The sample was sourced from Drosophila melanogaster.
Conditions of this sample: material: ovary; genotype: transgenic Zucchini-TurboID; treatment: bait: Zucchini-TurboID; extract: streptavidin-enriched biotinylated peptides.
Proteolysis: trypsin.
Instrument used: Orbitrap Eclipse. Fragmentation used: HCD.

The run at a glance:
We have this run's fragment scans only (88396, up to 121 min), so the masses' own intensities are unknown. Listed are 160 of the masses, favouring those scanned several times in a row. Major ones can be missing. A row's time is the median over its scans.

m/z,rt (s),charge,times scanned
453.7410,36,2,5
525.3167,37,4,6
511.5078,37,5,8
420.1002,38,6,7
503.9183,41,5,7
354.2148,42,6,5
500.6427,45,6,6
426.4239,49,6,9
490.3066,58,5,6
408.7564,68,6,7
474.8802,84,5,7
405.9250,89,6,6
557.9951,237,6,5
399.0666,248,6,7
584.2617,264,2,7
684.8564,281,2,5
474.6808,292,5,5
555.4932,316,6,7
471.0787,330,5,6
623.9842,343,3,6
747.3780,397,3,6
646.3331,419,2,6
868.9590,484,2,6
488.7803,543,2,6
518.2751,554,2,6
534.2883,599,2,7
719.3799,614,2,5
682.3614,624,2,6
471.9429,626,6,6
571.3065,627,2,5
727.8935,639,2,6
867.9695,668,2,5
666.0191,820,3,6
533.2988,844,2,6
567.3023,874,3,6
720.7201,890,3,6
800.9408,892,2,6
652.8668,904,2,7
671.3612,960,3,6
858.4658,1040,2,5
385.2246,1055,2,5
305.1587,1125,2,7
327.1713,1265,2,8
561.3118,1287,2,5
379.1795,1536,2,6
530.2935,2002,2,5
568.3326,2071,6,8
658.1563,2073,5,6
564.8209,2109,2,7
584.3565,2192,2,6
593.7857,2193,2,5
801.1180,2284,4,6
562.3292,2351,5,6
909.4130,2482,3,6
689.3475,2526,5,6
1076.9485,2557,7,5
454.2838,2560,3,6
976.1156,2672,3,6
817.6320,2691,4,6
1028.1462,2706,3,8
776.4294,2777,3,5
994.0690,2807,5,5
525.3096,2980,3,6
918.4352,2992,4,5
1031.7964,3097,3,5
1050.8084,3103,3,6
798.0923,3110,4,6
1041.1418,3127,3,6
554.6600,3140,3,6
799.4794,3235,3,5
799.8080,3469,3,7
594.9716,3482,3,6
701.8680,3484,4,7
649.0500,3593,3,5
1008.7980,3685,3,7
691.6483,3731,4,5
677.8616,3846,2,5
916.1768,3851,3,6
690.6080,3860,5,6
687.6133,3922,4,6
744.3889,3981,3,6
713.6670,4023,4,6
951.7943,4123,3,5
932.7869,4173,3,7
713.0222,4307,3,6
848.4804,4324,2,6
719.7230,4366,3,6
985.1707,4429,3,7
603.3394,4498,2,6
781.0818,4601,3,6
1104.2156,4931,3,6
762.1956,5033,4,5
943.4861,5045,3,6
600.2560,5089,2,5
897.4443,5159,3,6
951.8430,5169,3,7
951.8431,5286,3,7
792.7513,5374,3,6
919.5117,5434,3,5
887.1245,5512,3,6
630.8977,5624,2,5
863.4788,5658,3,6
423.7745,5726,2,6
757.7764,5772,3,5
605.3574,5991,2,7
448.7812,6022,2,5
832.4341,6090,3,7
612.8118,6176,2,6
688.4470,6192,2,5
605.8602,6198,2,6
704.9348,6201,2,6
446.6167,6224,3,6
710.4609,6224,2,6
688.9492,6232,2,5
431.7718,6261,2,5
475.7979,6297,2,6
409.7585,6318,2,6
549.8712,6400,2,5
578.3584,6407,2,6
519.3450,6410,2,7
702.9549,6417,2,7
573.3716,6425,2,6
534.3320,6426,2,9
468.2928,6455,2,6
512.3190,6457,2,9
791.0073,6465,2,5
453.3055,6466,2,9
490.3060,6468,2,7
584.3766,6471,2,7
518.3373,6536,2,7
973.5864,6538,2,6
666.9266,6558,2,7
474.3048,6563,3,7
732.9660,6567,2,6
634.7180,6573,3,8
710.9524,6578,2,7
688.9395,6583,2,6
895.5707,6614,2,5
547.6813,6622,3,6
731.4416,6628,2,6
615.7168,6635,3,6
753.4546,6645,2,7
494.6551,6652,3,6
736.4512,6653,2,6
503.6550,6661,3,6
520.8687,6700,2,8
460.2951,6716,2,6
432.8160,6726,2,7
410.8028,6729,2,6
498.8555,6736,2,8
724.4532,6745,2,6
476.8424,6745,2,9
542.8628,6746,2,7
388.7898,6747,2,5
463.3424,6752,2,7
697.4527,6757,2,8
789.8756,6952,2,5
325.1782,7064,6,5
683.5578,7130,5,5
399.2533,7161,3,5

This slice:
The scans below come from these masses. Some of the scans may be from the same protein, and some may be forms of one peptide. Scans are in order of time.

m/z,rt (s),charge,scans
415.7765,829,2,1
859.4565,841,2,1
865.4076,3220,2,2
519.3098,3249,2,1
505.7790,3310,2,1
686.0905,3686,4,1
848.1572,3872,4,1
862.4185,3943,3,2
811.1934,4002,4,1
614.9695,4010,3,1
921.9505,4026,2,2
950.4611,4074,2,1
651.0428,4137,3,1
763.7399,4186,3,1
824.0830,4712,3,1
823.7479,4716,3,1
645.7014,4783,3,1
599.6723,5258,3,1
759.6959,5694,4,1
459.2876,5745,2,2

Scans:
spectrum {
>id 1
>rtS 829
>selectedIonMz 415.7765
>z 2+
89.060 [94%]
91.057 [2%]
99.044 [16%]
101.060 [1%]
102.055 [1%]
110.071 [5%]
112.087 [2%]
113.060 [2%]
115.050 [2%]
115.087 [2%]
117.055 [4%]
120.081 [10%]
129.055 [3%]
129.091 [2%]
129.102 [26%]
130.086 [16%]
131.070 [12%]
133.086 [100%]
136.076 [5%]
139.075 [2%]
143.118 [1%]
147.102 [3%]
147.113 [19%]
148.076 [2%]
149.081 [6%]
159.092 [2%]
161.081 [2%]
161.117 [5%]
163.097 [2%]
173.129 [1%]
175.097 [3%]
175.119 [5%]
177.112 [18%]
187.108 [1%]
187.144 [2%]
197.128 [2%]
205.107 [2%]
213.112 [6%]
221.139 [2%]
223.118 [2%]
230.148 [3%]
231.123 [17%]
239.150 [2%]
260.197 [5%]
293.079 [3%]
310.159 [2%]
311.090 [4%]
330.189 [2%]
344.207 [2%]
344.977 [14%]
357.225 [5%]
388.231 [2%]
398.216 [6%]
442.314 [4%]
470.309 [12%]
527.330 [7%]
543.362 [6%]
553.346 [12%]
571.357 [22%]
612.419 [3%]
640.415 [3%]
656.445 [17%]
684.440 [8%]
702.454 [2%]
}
Sequence: RVTITLK
Chance of being right: 0.85
Fragment assignments: 112.09 is Imm-R-17; 129.10 is y1-18; 130.09 is y1-17; 147.11 is y1; 239.15 is b2-17; 260.20 is y2; 357.23 is b3; 442.31 is a4; 470.31 is b4; 543.36 is a5; 553.35 is b5-18; 571.36 is b5; 656.45 is a6; 684.44 is b6

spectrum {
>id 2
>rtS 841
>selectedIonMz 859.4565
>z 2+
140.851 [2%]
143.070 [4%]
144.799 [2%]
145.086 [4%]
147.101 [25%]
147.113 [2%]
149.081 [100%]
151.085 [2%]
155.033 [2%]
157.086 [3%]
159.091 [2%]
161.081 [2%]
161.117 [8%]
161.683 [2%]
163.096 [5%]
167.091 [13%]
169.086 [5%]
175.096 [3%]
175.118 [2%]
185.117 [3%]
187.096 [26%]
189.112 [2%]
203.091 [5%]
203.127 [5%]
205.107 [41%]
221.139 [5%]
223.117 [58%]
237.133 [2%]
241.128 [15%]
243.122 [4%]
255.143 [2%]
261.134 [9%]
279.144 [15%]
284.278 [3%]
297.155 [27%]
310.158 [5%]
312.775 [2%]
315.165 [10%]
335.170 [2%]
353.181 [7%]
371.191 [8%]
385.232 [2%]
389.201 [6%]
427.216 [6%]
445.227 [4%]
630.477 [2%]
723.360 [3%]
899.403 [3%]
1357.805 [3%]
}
Sequence: no peptide assigned

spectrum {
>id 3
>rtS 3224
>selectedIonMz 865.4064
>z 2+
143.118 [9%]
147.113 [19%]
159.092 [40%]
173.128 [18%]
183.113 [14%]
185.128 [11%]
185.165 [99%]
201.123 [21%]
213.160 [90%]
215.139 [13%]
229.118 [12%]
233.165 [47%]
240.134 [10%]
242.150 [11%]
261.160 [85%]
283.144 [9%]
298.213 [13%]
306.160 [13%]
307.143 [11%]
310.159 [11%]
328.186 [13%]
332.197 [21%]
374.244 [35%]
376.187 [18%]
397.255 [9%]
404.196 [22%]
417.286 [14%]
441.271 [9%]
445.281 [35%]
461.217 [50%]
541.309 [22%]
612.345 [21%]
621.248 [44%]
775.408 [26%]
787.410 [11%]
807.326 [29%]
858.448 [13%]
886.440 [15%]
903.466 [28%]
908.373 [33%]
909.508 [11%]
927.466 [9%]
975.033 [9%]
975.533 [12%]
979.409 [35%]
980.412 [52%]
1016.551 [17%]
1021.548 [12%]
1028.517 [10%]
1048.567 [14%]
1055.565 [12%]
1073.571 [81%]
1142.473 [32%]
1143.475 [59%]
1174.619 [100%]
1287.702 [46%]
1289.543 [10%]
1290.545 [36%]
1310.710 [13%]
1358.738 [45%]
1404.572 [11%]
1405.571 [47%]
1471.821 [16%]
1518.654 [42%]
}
Sequence: IVLDFYATWC(cam)GPC(cam)K
Chance of being right: 0.99
Fragment assignments: 147.11 is y1; 159.09 is Imm-W; 185.17 is a2; 213.16 is b2; 307.14 is y2; 328.19 is int. VLD; 376.19 is int. LDF; 404.20 is y3; 441.27 is b4; 461.22 is y4; 621.25 is y5; 807.33 is y6; 908.37 is y7; 979.41 is y8; 1142.47 is y9; 1289.54 is y10; 1404.57 is y11

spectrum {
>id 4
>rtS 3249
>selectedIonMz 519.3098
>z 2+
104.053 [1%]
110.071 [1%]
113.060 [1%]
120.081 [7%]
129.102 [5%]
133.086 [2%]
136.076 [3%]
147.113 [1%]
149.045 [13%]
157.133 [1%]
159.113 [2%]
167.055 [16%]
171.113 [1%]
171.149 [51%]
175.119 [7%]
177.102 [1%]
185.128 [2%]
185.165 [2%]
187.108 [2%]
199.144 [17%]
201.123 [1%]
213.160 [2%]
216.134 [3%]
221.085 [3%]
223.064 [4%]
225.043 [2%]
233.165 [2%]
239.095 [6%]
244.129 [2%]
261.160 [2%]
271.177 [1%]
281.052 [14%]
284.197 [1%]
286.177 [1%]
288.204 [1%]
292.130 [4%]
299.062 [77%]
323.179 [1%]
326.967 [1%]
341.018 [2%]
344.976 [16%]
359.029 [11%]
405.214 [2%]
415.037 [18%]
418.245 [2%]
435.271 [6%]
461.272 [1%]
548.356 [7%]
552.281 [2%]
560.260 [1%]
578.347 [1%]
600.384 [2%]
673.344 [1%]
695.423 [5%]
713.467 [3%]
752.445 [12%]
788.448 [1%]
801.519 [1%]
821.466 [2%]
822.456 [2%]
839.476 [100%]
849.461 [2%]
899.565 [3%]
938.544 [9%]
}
Sequence: VVSGFIFLR
Chance of being right: 0.99
Fragment assignments: 120.08 is Imm-F; 171.15 is a2; 175.12 is y1; 199.14 is b2; 233.17 is int. FI-28; 244.13 is int. VSG; 261.16 is int. FI; 271.18 is y2-17; 286.18 is b3; 288.20 is y2; 292.13 is int. SGF; 405.21 is int. SGFI; 418.25 is y3-17; 435.27 is y3; 548.36 is y4; 695.42 is y5; 752.45 is y6; 821.47 is y7-18; 822.46 is y7-17; 839.48 is y7; 938.54 is y8
Probably co-isolated: SVRGC(cam)IVDANMSVLALVVLKKGEK, charge 5, m/z 518.10; its peaks: 147.11 is y1; 187.11 is b2; 461.27 is y4; 560.26 is b5; 673.34 is b6; 801.52 is y7

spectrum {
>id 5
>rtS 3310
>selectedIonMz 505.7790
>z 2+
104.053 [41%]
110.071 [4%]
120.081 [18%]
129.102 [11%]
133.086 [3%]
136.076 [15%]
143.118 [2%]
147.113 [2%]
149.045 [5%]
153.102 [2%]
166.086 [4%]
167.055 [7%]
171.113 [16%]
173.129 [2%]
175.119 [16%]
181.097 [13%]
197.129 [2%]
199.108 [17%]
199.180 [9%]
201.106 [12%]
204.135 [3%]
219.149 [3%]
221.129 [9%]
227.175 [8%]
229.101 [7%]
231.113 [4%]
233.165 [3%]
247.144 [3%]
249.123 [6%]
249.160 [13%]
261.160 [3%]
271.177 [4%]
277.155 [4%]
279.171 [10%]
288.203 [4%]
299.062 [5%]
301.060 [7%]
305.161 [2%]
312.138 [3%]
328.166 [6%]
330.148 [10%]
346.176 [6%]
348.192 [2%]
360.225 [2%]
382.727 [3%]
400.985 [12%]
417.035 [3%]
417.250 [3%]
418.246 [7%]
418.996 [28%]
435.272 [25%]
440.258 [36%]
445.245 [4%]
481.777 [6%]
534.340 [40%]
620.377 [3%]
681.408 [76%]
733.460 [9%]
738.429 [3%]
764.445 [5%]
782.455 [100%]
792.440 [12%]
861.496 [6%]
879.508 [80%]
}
Sequence: MPTFVFLR
Chance of being right: 0.99
Fragment assignments: 104.05 is Imm-M; 120.08 is Imm-F; 171.11 is int. PT-28; 175.12 is y1; 181.10 is int. PT-18; 199.11 is int. PT; 201.11 is a2; 219.15 is int. FV-28; 221.13 is int. TF-28; 229.10 is b2; 231.11 is int. TF-18; 233.17 is int. FL-28; 247.14 is int. FV; 249.12 is int. TF; 261.16 is int. FL; 271.18 is y2-17; 288.20 is y2; 312.14 is b3-18; 328.17 is int. PTF-18; 330.15 is b3; 346.18 is int. PTF; 348.19 is int. TFV; 360.23 is int. VFL; 382.73 is y6-18^2; 418.25 is y3-17; 435.27 is y3; 440.26 is y7^2; 445.25 is int. PTFV; 534.34 is y4; 681.41 is y5; 764.45 is y6-18; 782.46 is y6; 861.50 is y7-18; 879.51 is y7

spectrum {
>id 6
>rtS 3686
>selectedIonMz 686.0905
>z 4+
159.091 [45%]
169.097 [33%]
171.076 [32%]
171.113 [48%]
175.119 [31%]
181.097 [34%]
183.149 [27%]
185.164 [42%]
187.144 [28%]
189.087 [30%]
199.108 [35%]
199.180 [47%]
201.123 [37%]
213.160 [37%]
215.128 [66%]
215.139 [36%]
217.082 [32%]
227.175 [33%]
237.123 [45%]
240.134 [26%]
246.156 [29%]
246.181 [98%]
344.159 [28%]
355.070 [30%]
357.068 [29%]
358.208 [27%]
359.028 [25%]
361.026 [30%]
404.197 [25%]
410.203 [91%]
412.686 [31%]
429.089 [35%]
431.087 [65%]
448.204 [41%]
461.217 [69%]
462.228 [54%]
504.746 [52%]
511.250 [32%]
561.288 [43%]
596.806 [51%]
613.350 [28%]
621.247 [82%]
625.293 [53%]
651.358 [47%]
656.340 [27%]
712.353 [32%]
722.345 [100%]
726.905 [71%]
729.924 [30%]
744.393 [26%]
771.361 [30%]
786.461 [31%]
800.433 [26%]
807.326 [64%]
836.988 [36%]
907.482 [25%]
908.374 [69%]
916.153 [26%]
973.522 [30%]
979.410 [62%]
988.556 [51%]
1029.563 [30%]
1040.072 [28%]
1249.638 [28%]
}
Relative to scan 3, this peptide measures about 1011.53 Da heavier. Recurring here: that scan's y3, y4, y5, y6, y7 and y8.
Sequence: RIEAADDKLIVLDFYATWC(cam)GPC(cam)K
Chance of being right: 0.90
Fragment assignments: 159.09 is Imm-W; 404.20 is y3; 461.22 is y4; 621.25 is y5; 656.34 is b6; 726.91 is b13^2; 771.36 is b7; 800.43 is b14^2; 807.33 is y6; 908.37 is y7; 979.41 is y8

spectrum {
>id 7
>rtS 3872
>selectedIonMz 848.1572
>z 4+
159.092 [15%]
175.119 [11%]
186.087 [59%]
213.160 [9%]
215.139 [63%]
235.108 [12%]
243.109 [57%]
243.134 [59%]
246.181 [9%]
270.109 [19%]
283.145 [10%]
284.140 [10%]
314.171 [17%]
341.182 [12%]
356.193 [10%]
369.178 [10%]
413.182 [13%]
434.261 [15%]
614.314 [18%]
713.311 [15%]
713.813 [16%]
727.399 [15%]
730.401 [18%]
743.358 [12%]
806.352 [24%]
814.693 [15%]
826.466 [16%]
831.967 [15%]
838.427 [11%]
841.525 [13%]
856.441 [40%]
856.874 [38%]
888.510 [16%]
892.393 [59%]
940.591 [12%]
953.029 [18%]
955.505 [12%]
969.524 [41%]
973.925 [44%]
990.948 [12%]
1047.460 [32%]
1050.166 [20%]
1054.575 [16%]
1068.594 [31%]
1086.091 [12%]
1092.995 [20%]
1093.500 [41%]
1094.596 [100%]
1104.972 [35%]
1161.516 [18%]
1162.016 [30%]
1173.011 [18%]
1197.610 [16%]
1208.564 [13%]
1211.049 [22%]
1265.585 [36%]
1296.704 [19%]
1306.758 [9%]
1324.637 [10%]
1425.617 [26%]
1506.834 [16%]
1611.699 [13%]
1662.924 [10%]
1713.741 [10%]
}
Sequence: IEAADDKLIVLDFYATWC(cam)GPC(cam)KEMESTVK
Chance of being right: 0.99
Fragment assignments: 159.09 is Imm-W; 213.16 is int. IV; 215.14 is a2; 235.11 is int. YA; 243.13 is b2; 246.18 is y2; 314.17 is b3; 434.26 is y4; 713.31 is y12^2; 713.81 is y12^2 iso1; 743.36 is b7; 806.35 is y13^2; 838.43 is b8-18; 856.44 is b8; 856.87 is y14^2; 892.39 is y15^2; 969.52 is b9; 973.93 is y16^2; 1047.46 is y17^2; 1068.59 is b10; 1093.50 is y9-18; 1104.97 is y18^2; 1161.52 is y19^2; 1162.02 is y19^2 iso1; 1208.56 is y10; 1211.05 is y20^2; 1265.59 is y11; 1296.70 is b12; 1425.62 is y12; 1611.70 is y13
Probably co-isolated: NAGLPWELGVAETHQVLVLNNLR, charge 3, m/z 848.46; its peaks: 175.12 is y1; 186.09 is b2; 243.11 is b3; 356.19 is b4; 841.53 is y7; 940.59 is y8; 1306.76 is y11; 1506.83 is y13; 1662.92 is y15

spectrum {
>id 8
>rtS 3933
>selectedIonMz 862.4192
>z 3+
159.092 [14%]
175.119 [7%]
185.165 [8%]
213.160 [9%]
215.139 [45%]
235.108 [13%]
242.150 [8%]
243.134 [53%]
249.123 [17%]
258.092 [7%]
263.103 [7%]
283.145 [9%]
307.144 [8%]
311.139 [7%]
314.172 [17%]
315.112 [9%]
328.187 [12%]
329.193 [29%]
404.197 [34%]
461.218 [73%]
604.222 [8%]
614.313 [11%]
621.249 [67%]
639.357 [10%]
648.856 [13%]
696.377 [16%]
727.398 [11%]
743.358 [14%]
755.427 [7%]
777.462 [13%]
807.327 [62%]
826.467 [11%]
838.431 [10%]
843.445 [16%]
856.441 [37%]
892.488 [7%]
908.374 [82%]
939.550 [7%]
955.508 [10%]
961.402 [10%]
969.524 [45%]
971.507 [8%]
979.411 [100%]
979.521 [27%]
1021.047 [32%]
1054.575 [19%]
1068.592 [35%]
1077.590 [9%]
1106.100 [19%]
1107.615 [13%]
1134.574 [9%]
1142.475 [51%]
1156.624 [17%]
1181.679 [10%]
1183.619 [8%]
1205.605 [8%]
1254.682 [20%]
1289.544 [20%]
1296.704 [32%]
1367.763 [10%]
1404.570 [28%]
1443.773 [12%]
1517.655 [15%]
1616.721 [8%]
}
Relative to scan 6, the neutral mass is about 156.10 Da lighter. The peaks in common include scan 6's y3, y4, y5, y6, y7 and y8. Shifted by that mass, divided by the ion's charge: scan 6's b13^2 to 648.86 (b12^2 here).
Sequence: IEAADDKLIVLDFYATWC(cam)GPC(cam)K
Chance of being right: 0.99
Fragment assignments: 159.09 is Imm-W; 185.17 is int. IV-28; 213.16 is int. IV; 215.14 is a2; 235.11 is int. YA; 243.13 is b2; 258.09 is int. PC(cam); 263.10 is int. DF; 283.15 is int. FY-28; 307.14 is y2; 311.14 is int. FY; 314.17 is b3; 315.11 is int. C(cam)GP; 328.19 is int. VLD; 404.20 is y3; 461.22 is y4; 604.22 is y5-17; 621.25 is y5; 648.86 is b12^2; 743.36 is b7; 807.33 is y6; 838.43 is b8-18; 856.44 is b8; 908.37 is y7; 961.40 is y8-18; 969.52 is b9; 979.41 is y8; 1068.59 is b10; 1142.48 is y9; 1181.68 is b11; 1289.54 is y10; 1296.70 is b12; 1404.57 is y11; 1443.77 is b13; 1517.66 is y12; 1616.72 is y13

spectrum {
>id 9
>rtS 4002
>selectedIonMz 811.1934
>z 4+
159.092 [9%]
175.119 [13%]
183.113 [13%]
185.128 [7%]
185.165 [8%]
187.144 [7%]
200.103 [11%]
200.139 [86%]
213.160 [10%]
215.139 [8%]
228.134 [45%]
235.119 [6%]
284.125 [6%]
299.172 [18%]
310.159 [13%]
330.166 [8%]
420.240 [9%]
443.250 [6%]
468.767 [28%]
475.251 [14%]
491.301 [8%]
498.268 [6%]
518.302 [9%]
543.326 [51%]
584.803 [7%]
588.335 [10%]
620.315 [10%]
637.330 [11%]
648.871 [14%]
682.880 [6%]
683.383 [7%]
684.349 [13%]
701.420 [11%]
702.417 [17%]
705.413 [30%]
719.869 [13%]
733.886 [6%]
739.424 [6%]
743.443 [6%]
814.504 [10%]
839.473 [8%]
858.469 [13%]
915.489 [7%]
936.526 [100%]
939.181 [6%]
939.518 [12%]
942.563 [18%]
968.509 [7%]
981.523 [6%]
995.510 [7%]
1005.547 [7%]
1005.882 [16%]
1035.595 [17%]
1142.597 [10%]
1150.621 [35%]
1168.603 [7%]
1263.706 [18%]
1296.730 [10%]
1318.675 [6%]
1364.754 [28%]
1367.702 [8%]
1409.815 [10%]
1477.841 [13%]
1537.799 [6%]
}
Sequence: NIAQAEALAAREQIDAVITLDVPHSVIIDR
Chance of being right: 0.90
Fragment assignments: 175.12 is y1; 185.13 is int. IA; 185.17 is int. VI-28; 187.14 is int. IT-28; 200.10 is int. AQ; 200.14 is a2; 213.16 is int. VI; 215.14 is int. IT; 228.13 is b2; 235.12 is int. PH; 299.17 is b3; 330.17 is int. TLD; 420.24 is y7^2; 443.25 is int. ITLD; 468.77 is y8^2; 498.27 is b5; 518.30 is y9^2; 682.88 is y12^2; 683.38 is y12^2 iso1; 702.42 is y6; 739.42 is y13^2; 839.47 is y7; 936.53 is y8; 939.18 is y26^3; 939.52 is y26^3 iso1; 981.52 is b19-17^2; 1005.55 is y28^3; 1005.88 is y28^3 iso1; 1035.60 is y9; 1150.62 is y10; 1263.71 is y11; 1364.75 is y12; 1477.84 is y13

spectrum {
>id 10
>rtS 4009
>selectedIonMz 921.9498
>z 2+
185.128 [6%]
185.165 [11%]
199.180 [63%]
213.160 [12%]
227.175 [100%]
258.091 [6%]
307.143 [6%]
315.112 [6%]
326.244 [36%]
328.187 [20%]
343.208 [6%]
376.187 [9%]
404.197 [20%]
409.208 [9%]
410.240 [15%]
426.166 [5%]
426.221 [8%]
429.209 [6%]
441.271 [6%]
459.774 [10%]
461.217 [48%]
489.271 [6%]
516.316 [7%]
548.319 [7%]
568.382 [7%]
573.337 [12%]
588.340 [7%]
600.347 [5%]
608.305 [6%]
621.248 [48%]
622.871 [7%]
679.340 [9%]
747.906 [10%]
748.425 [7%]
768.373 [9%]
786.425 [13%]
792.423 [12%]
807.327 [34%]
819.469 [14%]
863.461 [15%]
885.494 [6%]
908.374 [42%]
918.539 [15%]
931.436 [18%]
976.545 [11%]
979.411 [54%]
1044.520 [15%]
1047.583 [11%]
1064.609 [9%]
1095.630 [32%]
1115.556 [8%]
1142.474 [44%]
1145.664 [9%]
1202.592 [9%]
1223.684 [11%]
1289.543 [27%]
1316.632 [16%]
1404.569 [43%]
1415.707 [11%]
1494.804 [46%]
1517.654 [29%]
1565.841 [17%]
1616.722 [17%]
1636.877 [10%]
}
Against scan 3, this peptide measures about 113.09 Da heavier. Shared peaks include scan 3's y4, y5, y6, y7, y8, y9, y10 and y11. Shifted by that mass: that scan's b2 to 326.24 (b3 here).
Sequence: LIVLDFYATWC(cam)GPC(cam)K
Chance of being right: 0.99
Fragment assignments: 185.17 is int. IV-28; 199.18 is a2; 213.16 is int. IV; 227.18 is b2; 258.09 is int. PC(cam); 307.14 is y2; 315.11 is int. C(cam)GP; 326.24 is b3; 328.19 is int. VLD; 376.19 is int. LDF; 404.20 is y3; 426.17 is int. DFY; 441.27 is int. IVLD; 461.22 is y4; 621.25 is y5; 807.33 is y6; 908.37 is y7; 979.41 is y8; 1142.47 is y9; 1289.54 is y10; 1404.57 is y11; 1517.65 is y12; 1616.72 is y13

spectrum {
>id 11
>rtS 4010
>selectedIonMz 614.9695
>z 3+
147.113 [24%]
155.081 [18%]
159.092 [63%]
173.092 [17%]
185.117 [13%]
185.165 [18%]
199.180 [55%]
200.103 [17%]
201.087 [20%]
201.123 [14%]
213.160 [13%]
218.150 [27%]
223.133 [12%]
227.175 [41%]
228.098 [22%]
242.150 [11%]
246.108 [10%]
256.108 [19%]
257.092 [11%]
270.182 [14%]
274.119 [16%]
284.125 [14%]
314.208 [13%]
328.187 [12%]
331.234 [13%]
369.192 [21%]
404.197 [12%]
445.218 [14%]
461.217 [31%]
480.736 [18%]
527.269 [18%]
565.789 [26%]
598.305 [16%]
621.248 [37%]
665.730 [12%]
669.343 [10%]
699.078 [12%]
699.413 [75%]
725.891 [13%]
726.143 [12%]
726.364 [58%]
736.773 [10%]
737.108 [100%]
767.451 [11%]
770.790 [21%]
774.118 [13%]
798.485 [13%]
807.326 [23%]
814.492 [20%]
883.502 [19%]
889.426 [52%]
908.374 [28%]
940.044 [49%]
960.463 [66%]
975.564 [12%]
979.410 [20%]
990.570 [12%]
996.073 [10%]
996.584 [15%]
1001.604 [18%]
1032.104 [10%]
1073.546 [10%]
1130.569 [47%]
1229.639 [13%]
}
Same neutral mass as scan 10, in a different charge state and at about the same time. The peaks in common include scan 10's b2, y3, y4, y5, y6, y7 and y8.
Sequence: LIVLDFYATWC(cam)GPC(cam)K
Chance of being right: 0.99
Fragment assignments: 147.11 is y1; 159.09 is Imm-W; 199.18 is a2; 227.18 is b2; 328.19 is int. VLD; 404.20 is y3; 461.22 is y4; 621.25 is y5; 807.33 is y6; 908.37 is y7; 979.41 is y8
Probably co-isolated: WSLLLVGIAYGAAHQSR, charge 3, m/z 614.67; its peaks: 274.12 is b2; 527.27 is y4; 598.31 is y5; 669.34 is y6; 726.36 is y7; 889.43 is y8; 960.46 is y9; 1073.55 is y10; 1130.57 is y11; 1229.64 is y12

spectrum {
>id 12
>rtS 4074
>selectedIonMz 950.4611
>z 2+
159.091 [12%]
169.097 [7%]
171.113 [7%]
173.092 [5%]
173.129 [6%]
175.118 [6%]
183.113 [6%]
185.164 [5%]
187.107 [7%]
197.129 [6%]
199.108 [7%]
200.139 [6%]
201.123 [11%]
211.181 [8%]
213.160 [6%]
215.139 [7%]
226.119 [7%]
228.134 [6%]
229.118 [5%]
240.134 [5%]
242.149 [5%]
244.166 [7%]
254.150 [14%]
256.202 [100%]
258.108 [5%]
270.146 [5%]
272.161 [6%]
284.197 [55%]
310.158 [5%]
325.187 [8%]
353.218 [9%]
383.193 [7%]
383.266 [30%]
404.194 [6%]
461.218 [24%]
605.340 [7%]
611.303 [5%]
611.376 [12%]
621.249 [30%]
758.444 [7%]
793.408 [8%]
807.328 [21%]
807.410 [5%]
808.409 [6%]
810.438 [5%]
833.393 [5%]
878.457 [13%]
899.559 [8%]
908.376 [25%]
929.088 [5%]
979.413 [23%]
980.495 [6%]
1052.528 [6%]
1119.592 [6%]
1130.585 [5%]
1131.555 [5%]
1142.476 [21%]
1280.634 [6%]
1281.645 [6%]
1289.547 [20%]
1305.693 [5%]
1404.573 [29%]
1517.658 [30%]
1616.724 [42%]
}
Against scan 11, the neutral mass is about 57.02 Da heavier. Recurring here: that scan's y3, y4, y5, y6, y7 and y8. Shifted by that mass: that scan's b2 to 284.20.
Sequence: (cam)-LIVLDFYATWC(cam)GPC(cam)K
Chance of being right: 0.85
Fragment assignments: 159.09 is Imm-W; 171.11 is b1; 173.09 is int. AT; 185.16 is int. IV-28; 201.12 is int. LD-28; 213.16 is int. IV; 229.12 is int. LD; 256.20 is a2; 284.20 is b2; 383.27 is b3; 404.19 is y3; 461.22 is y4; 611.38 is b5; 621.25 is y5; 758.44 is b6; 807.33 is y6; 908.38 is y7; 979.41 is y8; 1142.48 is y9; 1289.55 is y10; 1404.57 is y11; 1517.66 is y12; 1616.72 is y13

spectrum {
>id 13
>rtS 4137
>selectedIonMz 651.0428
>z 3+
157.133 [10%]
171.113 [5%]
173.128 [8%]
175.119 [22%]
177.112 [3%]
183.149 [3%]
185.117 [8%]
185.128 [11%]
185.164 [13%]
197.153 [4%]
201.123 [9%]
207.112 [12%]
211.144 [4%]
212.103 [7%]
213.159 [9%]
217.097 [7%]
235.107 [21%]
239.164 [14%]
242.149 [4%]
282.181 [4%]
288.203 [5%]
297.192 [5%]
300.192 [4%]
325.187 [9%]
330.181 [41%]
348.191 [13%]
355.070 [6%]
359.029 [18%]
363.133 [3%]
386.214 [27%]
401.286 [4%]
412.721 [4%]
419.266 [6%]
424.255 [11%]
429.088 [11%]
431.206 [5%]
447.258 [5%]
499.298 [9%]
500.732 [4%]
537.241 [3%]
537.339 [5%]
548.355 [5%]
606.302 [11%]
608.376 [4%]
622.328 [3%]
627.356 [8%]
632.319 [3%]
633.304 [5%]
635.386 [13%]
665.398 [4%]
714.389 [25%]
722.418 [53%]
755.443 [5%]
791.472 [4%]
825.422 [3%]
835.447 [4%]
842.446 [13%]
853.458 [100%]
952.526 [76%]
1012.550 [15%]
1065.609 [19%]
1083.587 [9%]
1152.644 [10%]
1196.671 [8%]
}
Sequence: ALFPGGLVLAGLQSQIPNR
Chance of being right: 0.99
Fragment assignments: 157.13 is a2; 175.12 is y1; 185.13 is b2; 212.10 is int. PGG; 242.15 is int. LAG; 325.19 is int. IPN; 386.21 is y3; 412.72 is y7-18^2; 424.26 is int. PGGLV; 499.30 is y4; 537.34 is int. PGGLVL; 627.36 is y5; 714.39 is y6; 755.44 is b8; 825.42 is y7-17; 842.45 is y7; 1012.55 is y9; 1083.59 is y10; 1196.67 is y11

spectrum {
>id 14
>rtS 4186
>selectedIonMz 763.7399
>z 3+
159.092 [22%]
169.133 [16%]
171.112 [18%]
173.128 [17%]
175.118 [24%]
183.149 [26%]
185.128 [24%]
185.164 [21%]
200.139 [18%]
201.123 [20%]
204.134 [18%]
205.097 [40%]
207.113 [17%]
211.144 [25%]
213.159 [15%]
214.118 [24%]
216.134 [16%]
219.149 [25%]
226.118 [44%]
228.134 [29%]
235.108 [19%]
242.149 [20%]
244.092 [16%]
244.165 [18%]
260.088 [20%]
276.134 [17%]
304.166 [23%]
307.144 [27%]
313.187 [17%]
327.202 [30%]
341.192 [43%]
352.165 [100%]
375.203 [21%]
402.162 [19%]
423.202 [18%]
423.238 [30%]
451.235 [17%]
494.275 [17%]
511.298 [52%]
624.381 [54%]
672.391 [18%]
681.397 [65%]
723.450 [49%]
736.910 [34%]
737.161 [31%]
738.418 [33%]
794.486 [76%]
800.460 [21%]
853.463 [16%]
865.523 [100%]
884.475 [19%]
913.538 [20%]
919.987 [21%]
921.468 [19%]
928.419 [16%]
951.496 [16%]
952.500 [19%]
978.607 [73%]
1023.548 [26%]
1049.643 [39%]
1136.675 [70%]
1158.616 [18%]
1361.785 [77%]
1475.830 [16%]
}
Sequence: FGFVAYENPQSALAAVIGLHGK
Chance of being right: 0.99
Fragment assignments: 171.11 is int. VA; 185.13 is int. AL; 185.16 is int. VI-28; 204.13 is y2; 205.10 is b2; 207.11 is int. AY-28; 213.16 is int. VI; 226.12 is int. PQ; 235.11 is int. AY; 242.15 is int. AAV; 244.09 is int. EN; 304.17 is int. GFV; 327.20 is int. ALAA; 341.19 is y3; 352.17 is b3; 375.20 is int. GFVA; 423.24 is a4; 451.24 is b4; 494.28 is y5-17; 511.30 is y5; 624.38 is y6; 672.39 is y14-18^2; 681.40 is y14^2; 723.45 is y7; 738.42 is y15^2; 794.49 is y8; 865.52 is y9; 884.48 is y17^2; 919.99 is y18^2; 928.42 is b8; 978.61 is y10; 1049.64 is y11; 1136.68 is y12; 1361.79 is y14; 1475.83 is y15

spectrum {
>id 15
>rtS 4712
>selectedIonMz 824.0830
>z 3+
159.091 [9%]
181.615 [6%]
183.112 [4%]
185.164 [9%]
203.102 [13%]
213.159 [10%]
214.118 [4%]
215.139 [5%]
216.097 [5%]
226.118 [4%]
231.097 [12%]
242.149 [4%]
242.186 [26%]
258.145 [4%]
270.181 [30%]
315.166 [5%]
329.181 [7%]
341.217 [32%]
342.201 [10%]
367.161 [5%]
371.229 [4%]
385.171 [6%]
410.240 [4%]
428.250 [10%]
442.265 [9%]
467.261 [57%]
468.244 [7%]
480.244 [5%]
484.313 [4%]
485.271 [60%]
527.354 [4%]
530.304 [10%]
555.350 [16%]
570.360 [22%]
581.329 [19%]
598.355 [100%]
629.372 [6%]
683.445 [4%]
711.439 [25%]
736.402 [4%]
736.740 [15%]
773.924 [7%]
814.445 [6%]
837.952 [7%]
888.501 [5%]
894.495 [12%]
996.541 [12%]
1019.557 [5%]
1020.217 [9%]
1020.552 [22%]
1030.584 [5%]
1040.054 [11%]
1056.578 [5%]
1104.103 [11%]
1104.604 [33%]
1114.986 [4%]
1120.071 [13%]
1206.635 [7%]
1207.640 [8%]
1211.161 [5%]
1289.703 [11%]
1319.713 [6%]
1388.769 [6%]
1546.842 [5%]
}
Sequence: TEC(cam)SGFLQSAVSETVQRILESK as its M+1 isotope
Chance of being right: 0.90
Fragment assignments: 203.10 is a2; 231.10 is b2; 428.25 is y7-18^2; 773.92 is y14^2; 837.95 is y15^2; 894.50 is y16^2; 996.54 is y18^2; 1040.05 is y19^2; 1120.07 is y20^2; 1289.70 is y11; 1388.77 is y12; 1546.84 is y14

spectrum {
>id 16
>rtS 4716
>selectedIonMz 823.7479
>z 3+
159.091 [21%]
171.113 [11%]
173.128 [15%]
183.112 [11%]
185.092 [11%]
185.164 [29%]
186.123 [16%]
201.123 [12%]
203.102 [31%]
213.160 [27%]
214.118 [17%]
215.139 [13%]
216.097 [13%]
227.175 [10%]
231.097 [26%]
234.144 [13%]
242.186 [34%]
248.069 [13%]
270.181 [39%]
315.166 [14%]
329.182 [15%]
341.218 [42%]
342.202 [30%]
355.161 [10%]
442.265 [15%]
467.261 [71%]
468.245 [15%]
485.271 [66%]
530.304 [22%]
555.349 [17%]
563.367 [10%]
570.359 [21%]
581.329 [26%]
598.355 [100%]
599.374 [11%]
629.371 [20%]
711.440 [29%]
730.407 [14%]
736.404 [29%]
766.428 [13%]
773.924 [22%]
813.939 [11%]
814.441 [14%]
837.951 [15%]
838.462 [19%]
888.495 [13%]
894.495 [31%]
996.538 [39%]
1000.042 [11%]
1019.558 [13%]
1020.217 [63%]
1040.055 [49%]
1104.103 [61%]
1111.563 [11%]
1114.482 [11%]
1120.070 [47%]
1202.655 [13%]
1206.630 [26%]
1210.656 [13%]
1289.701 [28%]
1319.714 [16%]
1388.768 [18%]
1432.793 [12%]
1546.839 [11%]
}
Sequence: TEC(cam)SGFLQSAVSETVQRILESK
Chance of being right: 0.99
Fragment assignments: 203.10 is a2; 231.10 is b2; 234.14 is y2; 329.18 is int. LQS; 730.41 is y13^2; 773.92 is y14^2; 837.95 is y15^2; 894.50 is y16^2; 996.54 is y18^2; 1040.06 is y19^2; 1111.56 is y20-17^2; 1120.07 is y20^2; 1289.70 is y11; 1388.77 is y12; 1546.84 is y14

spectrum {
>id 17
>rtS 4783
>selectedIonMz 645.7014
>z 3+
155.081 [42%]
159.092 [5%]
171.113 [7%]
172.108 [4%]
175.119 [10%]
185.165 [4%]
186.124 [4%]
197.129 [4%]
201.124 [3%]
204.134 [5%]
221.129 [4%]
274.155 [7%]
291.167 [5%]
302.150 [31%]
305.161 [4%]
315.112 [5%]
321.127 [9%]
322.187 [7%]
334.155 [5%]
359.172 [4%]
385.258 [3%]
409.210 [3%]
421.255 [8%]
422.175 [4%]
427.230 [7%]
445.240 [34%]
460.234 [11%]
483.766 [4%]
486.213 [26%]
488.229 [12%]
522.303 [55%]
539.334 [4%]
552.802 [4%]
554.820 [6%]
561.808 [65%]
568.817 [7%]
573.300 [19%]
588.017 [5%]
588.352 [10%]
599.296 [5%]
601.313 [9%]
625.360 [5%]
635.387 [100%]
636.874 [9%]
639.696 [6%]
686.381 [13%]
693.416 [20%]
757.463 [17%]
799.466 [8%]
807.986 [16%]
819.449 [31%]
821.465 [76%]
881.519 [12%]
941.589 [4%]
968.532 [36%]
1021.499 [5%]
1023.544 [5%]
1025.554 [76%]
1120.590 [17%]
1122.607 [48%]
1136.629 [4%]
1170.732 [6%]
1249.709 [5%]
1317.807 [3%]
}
Sequence: (ac)-MFTKIFRAVIIGAPGSGK
Chance of being right: 0.99
Fragment assignments: 186.12 is y2-18; 204.13 is y2; 291.17 is y3; 321.13 is b2; 422.18 is b3; 427.23 is y5-18; 445.24 is y5; 483.77 is b7^2; 568.82 is b9^2; 573.30 is y7; 588.02 is y17^3; 588.35 is y17^3 iso1; 625.36 is b10^2; 636.87 is y13^2; 639.70 is prec-18^3; 686.38 is y8; 693.42 is y14^2; 757.46 is y15^2; 799.47 is y9; 807.99 is y16^2; 881.52 is y17^2; 1136.63 is b9; 1249.71 is b10

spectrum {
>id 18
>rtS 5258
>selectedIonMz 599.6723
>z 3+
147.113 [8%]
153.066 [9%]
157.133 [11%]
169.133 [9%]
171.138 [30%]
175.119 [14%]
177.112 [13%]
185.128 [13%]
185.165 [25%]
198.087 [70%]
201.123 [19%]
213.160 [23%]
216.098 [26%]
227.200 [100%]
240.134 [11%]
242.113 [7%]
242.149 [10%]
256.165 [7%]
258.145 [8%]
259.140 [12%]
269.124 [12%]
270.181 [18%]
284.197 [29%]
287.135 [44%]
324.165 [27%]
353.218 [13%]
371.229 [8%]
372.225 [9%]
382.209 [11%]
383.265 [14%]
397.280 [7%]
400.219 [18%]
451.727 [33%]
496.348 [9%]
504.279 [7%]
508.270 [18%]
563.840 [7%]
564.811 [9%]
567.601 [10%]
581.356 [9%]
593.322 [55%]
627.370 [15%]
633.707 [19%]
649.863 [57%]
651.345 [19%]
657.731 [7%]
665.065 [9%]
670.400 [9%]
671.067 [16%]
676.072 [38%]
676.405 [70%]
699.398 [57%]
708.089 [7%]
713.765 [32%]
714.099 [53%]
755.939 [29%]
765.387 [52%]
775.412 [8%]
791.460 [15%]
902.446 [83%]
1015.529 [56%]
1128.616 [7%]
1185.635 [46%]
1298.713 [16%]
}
Sequence: GSAAIVIGILHNFLSER
Chance of being right: 0.99
Fragment assignments: 157.13 is int. AI-28; 175.12 is y1; 185.13 is int. AI; 185.17 is int. IV-28; 198.09 is b3-18; 201.12 is int. LS; 213.16 is int. IV; 216.10 is b3; 256.17 is int. AAI; 259.14 is a4; 269.12 is b4-18; 270.18 is int. VIG; 284.20 is int. AIV; 287.14 is b4; 372.23 is a5; 382.21 is b5-18; 383.27 is int. IVIG; 397.28 is int. AIVI; 400.22 is b5; 451.73 is y7^2; 504.28 is y4; 508.27 is y8^2; 564.81 is y9^2; 593.32 is y10^2; 649.86 is y11^2; 651.35 is y5; 699.40 is y12^2; 755.94 is y13^2; 765.39 is y6; 791.46 is y14^2; 902.45 is y7; 1015.53 is y8; 1128.62 is y9; 1185.64 is y10; 1298.71 is y11

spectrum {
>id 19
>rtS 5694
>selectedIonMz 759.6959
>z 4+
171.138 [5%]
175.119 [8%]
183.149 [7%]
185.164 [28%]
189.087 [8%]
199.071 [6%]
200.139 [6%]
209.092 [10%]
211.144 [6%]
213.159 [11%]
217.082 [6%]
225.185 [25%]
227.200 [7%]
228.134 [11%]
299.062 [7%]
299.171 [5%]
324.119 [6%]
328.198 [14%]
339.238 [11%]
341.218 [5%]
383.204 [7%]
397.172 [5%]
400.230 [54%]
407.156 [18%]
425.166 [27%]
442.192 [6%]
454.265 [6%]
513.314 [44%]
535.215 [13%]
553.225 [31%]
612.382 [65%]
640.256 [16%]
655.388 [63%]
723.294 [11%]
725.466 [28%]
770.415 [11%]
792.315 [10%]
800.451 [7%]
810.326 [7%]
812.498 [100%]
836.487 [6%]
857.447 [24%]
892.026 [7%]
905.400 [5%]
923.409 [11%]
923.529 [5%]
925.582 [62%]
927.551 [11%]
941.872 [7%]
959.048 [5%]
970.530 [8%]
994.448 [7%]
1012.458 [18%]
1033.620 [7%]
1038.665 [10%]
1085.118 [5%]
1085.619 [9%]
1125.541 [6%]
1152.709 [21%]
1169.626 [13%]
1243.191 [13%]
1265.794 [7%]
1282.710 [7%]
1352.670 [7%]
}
Sequence: LVPLKPTGELAASILLHLGAALSDPNAVVR
Chance of being right: 0.90
Fragment assignments: 175.12 is y1; 185.16 is a2; 213.16 is b2; 328.20 is y6^2; 339.24 is int. PLK; 655.39 is y6; 770.42 is y7; 857.45 is y8; 923.53 is y18^2; 941.87 is y28^3; 959.05 is y19^2; 970.53 is y9; 1033.62 is b21^2; 1169.63 is y12; 1243.19 is y25^2; 1282.71 is y13

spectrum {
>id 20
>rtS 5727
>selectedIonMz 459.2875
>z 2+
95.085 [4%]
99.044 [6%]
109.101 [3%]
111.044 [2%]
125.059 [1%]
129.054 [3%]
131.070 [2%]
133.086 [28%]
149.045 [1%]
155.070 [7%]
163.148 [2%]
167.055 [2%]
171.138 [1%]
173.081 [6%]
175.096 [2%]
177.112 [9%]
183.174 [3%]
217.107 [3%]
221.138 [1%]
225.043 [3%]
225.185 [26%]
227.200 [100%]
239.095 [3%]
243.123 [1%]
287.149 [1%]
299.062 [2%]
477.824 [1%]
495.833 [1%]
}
Sequence: no peptide assigned

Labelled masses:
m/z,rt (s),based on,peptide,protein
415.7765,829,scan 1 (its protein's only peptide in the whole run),RVTITLK,mRpS35 (rests on one peptide)
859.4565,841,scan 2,unassigned,-
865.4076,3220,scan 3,IVLDFYATWC(cam)GPC(cam)K,dhd
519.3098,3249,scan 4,VVSGFIFLR,vap
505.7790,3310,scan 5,MPTFVFLR,dhd
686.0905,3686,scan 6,RIEAADDKLIVLDFYATWC(cam)GPC(cam)K,dhd
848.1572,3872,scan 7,IEAADDKLIVLDFYATWC(cam)GPC(cam)KEMESTVK,dhd
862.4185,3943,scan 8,IEAADDKLIVLDFYATWC(cam)GPC(cam)K,dhd
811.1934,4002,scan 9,NIAQAEALAAREQIDAVITLDVPHSVIIDR,Ak3
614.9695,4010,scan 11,LIVLDFYATWC(cam)GPC(cam)K,dhd
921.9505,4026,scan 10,LIVLDFYATWC(cam)GPC(cam)K,dhd
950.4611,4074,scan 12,(cam)-LIVLDFYATWC(cam)GPC(cam)K,dhd
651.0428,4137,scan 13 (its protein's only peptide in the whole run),ALFPGGLVLAGLQSQIPNR,fs(1)M3 (rests on one peptide)
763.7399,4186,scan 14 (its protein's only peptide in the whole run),FGFVAYENPQSALAAVIGLHGK,LD36772p (Q9W158) (rests on one peptide)
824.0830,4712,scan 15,TEC(cam)SGFLQSAVSETVQRILESK as its M+1 isotope,vap
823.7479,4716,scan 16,TEC(cam)SGFLQSAVSETVQRILESK,vap
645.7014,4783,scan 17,(ac)-MFTKIFRAVIIGAPGSGK,Ak3
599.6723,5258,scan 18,GSAAIVIGILHNFLSER,c11.1
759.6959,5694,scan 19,LVPLKPTGELAASILLHLGAALSDPNAVVR,c11.1
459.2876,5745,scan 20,unassigned,-

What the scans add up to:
- Scans 3, 5, 6, 7, 8, 10, 11 and 12: 6 peptides of Thioredoxin-1 (dhd, P47938). These scans cover residues 13-42 and 74-81 of its 107 residues.
- Scans 4, 15 and 16: 2 peptides of GH13542p (vap, Q8IR23). These scans cover residues 710-731 and 801-809 of its 954 residues.
- Scans 9 and 17: 2 peptides of GTP:AMP phosphotransferase, mitochondrial (Ak3, Q9VGU6). These scans cover residues 1-18 and 93-122 of its 216 residues.
- Scans 18 and 19: 2 peptides of C11.1, isoform A (c11.1, Q9W350). These scans cover residues 1445-1474 and 1689-1705 of its 1742 residues.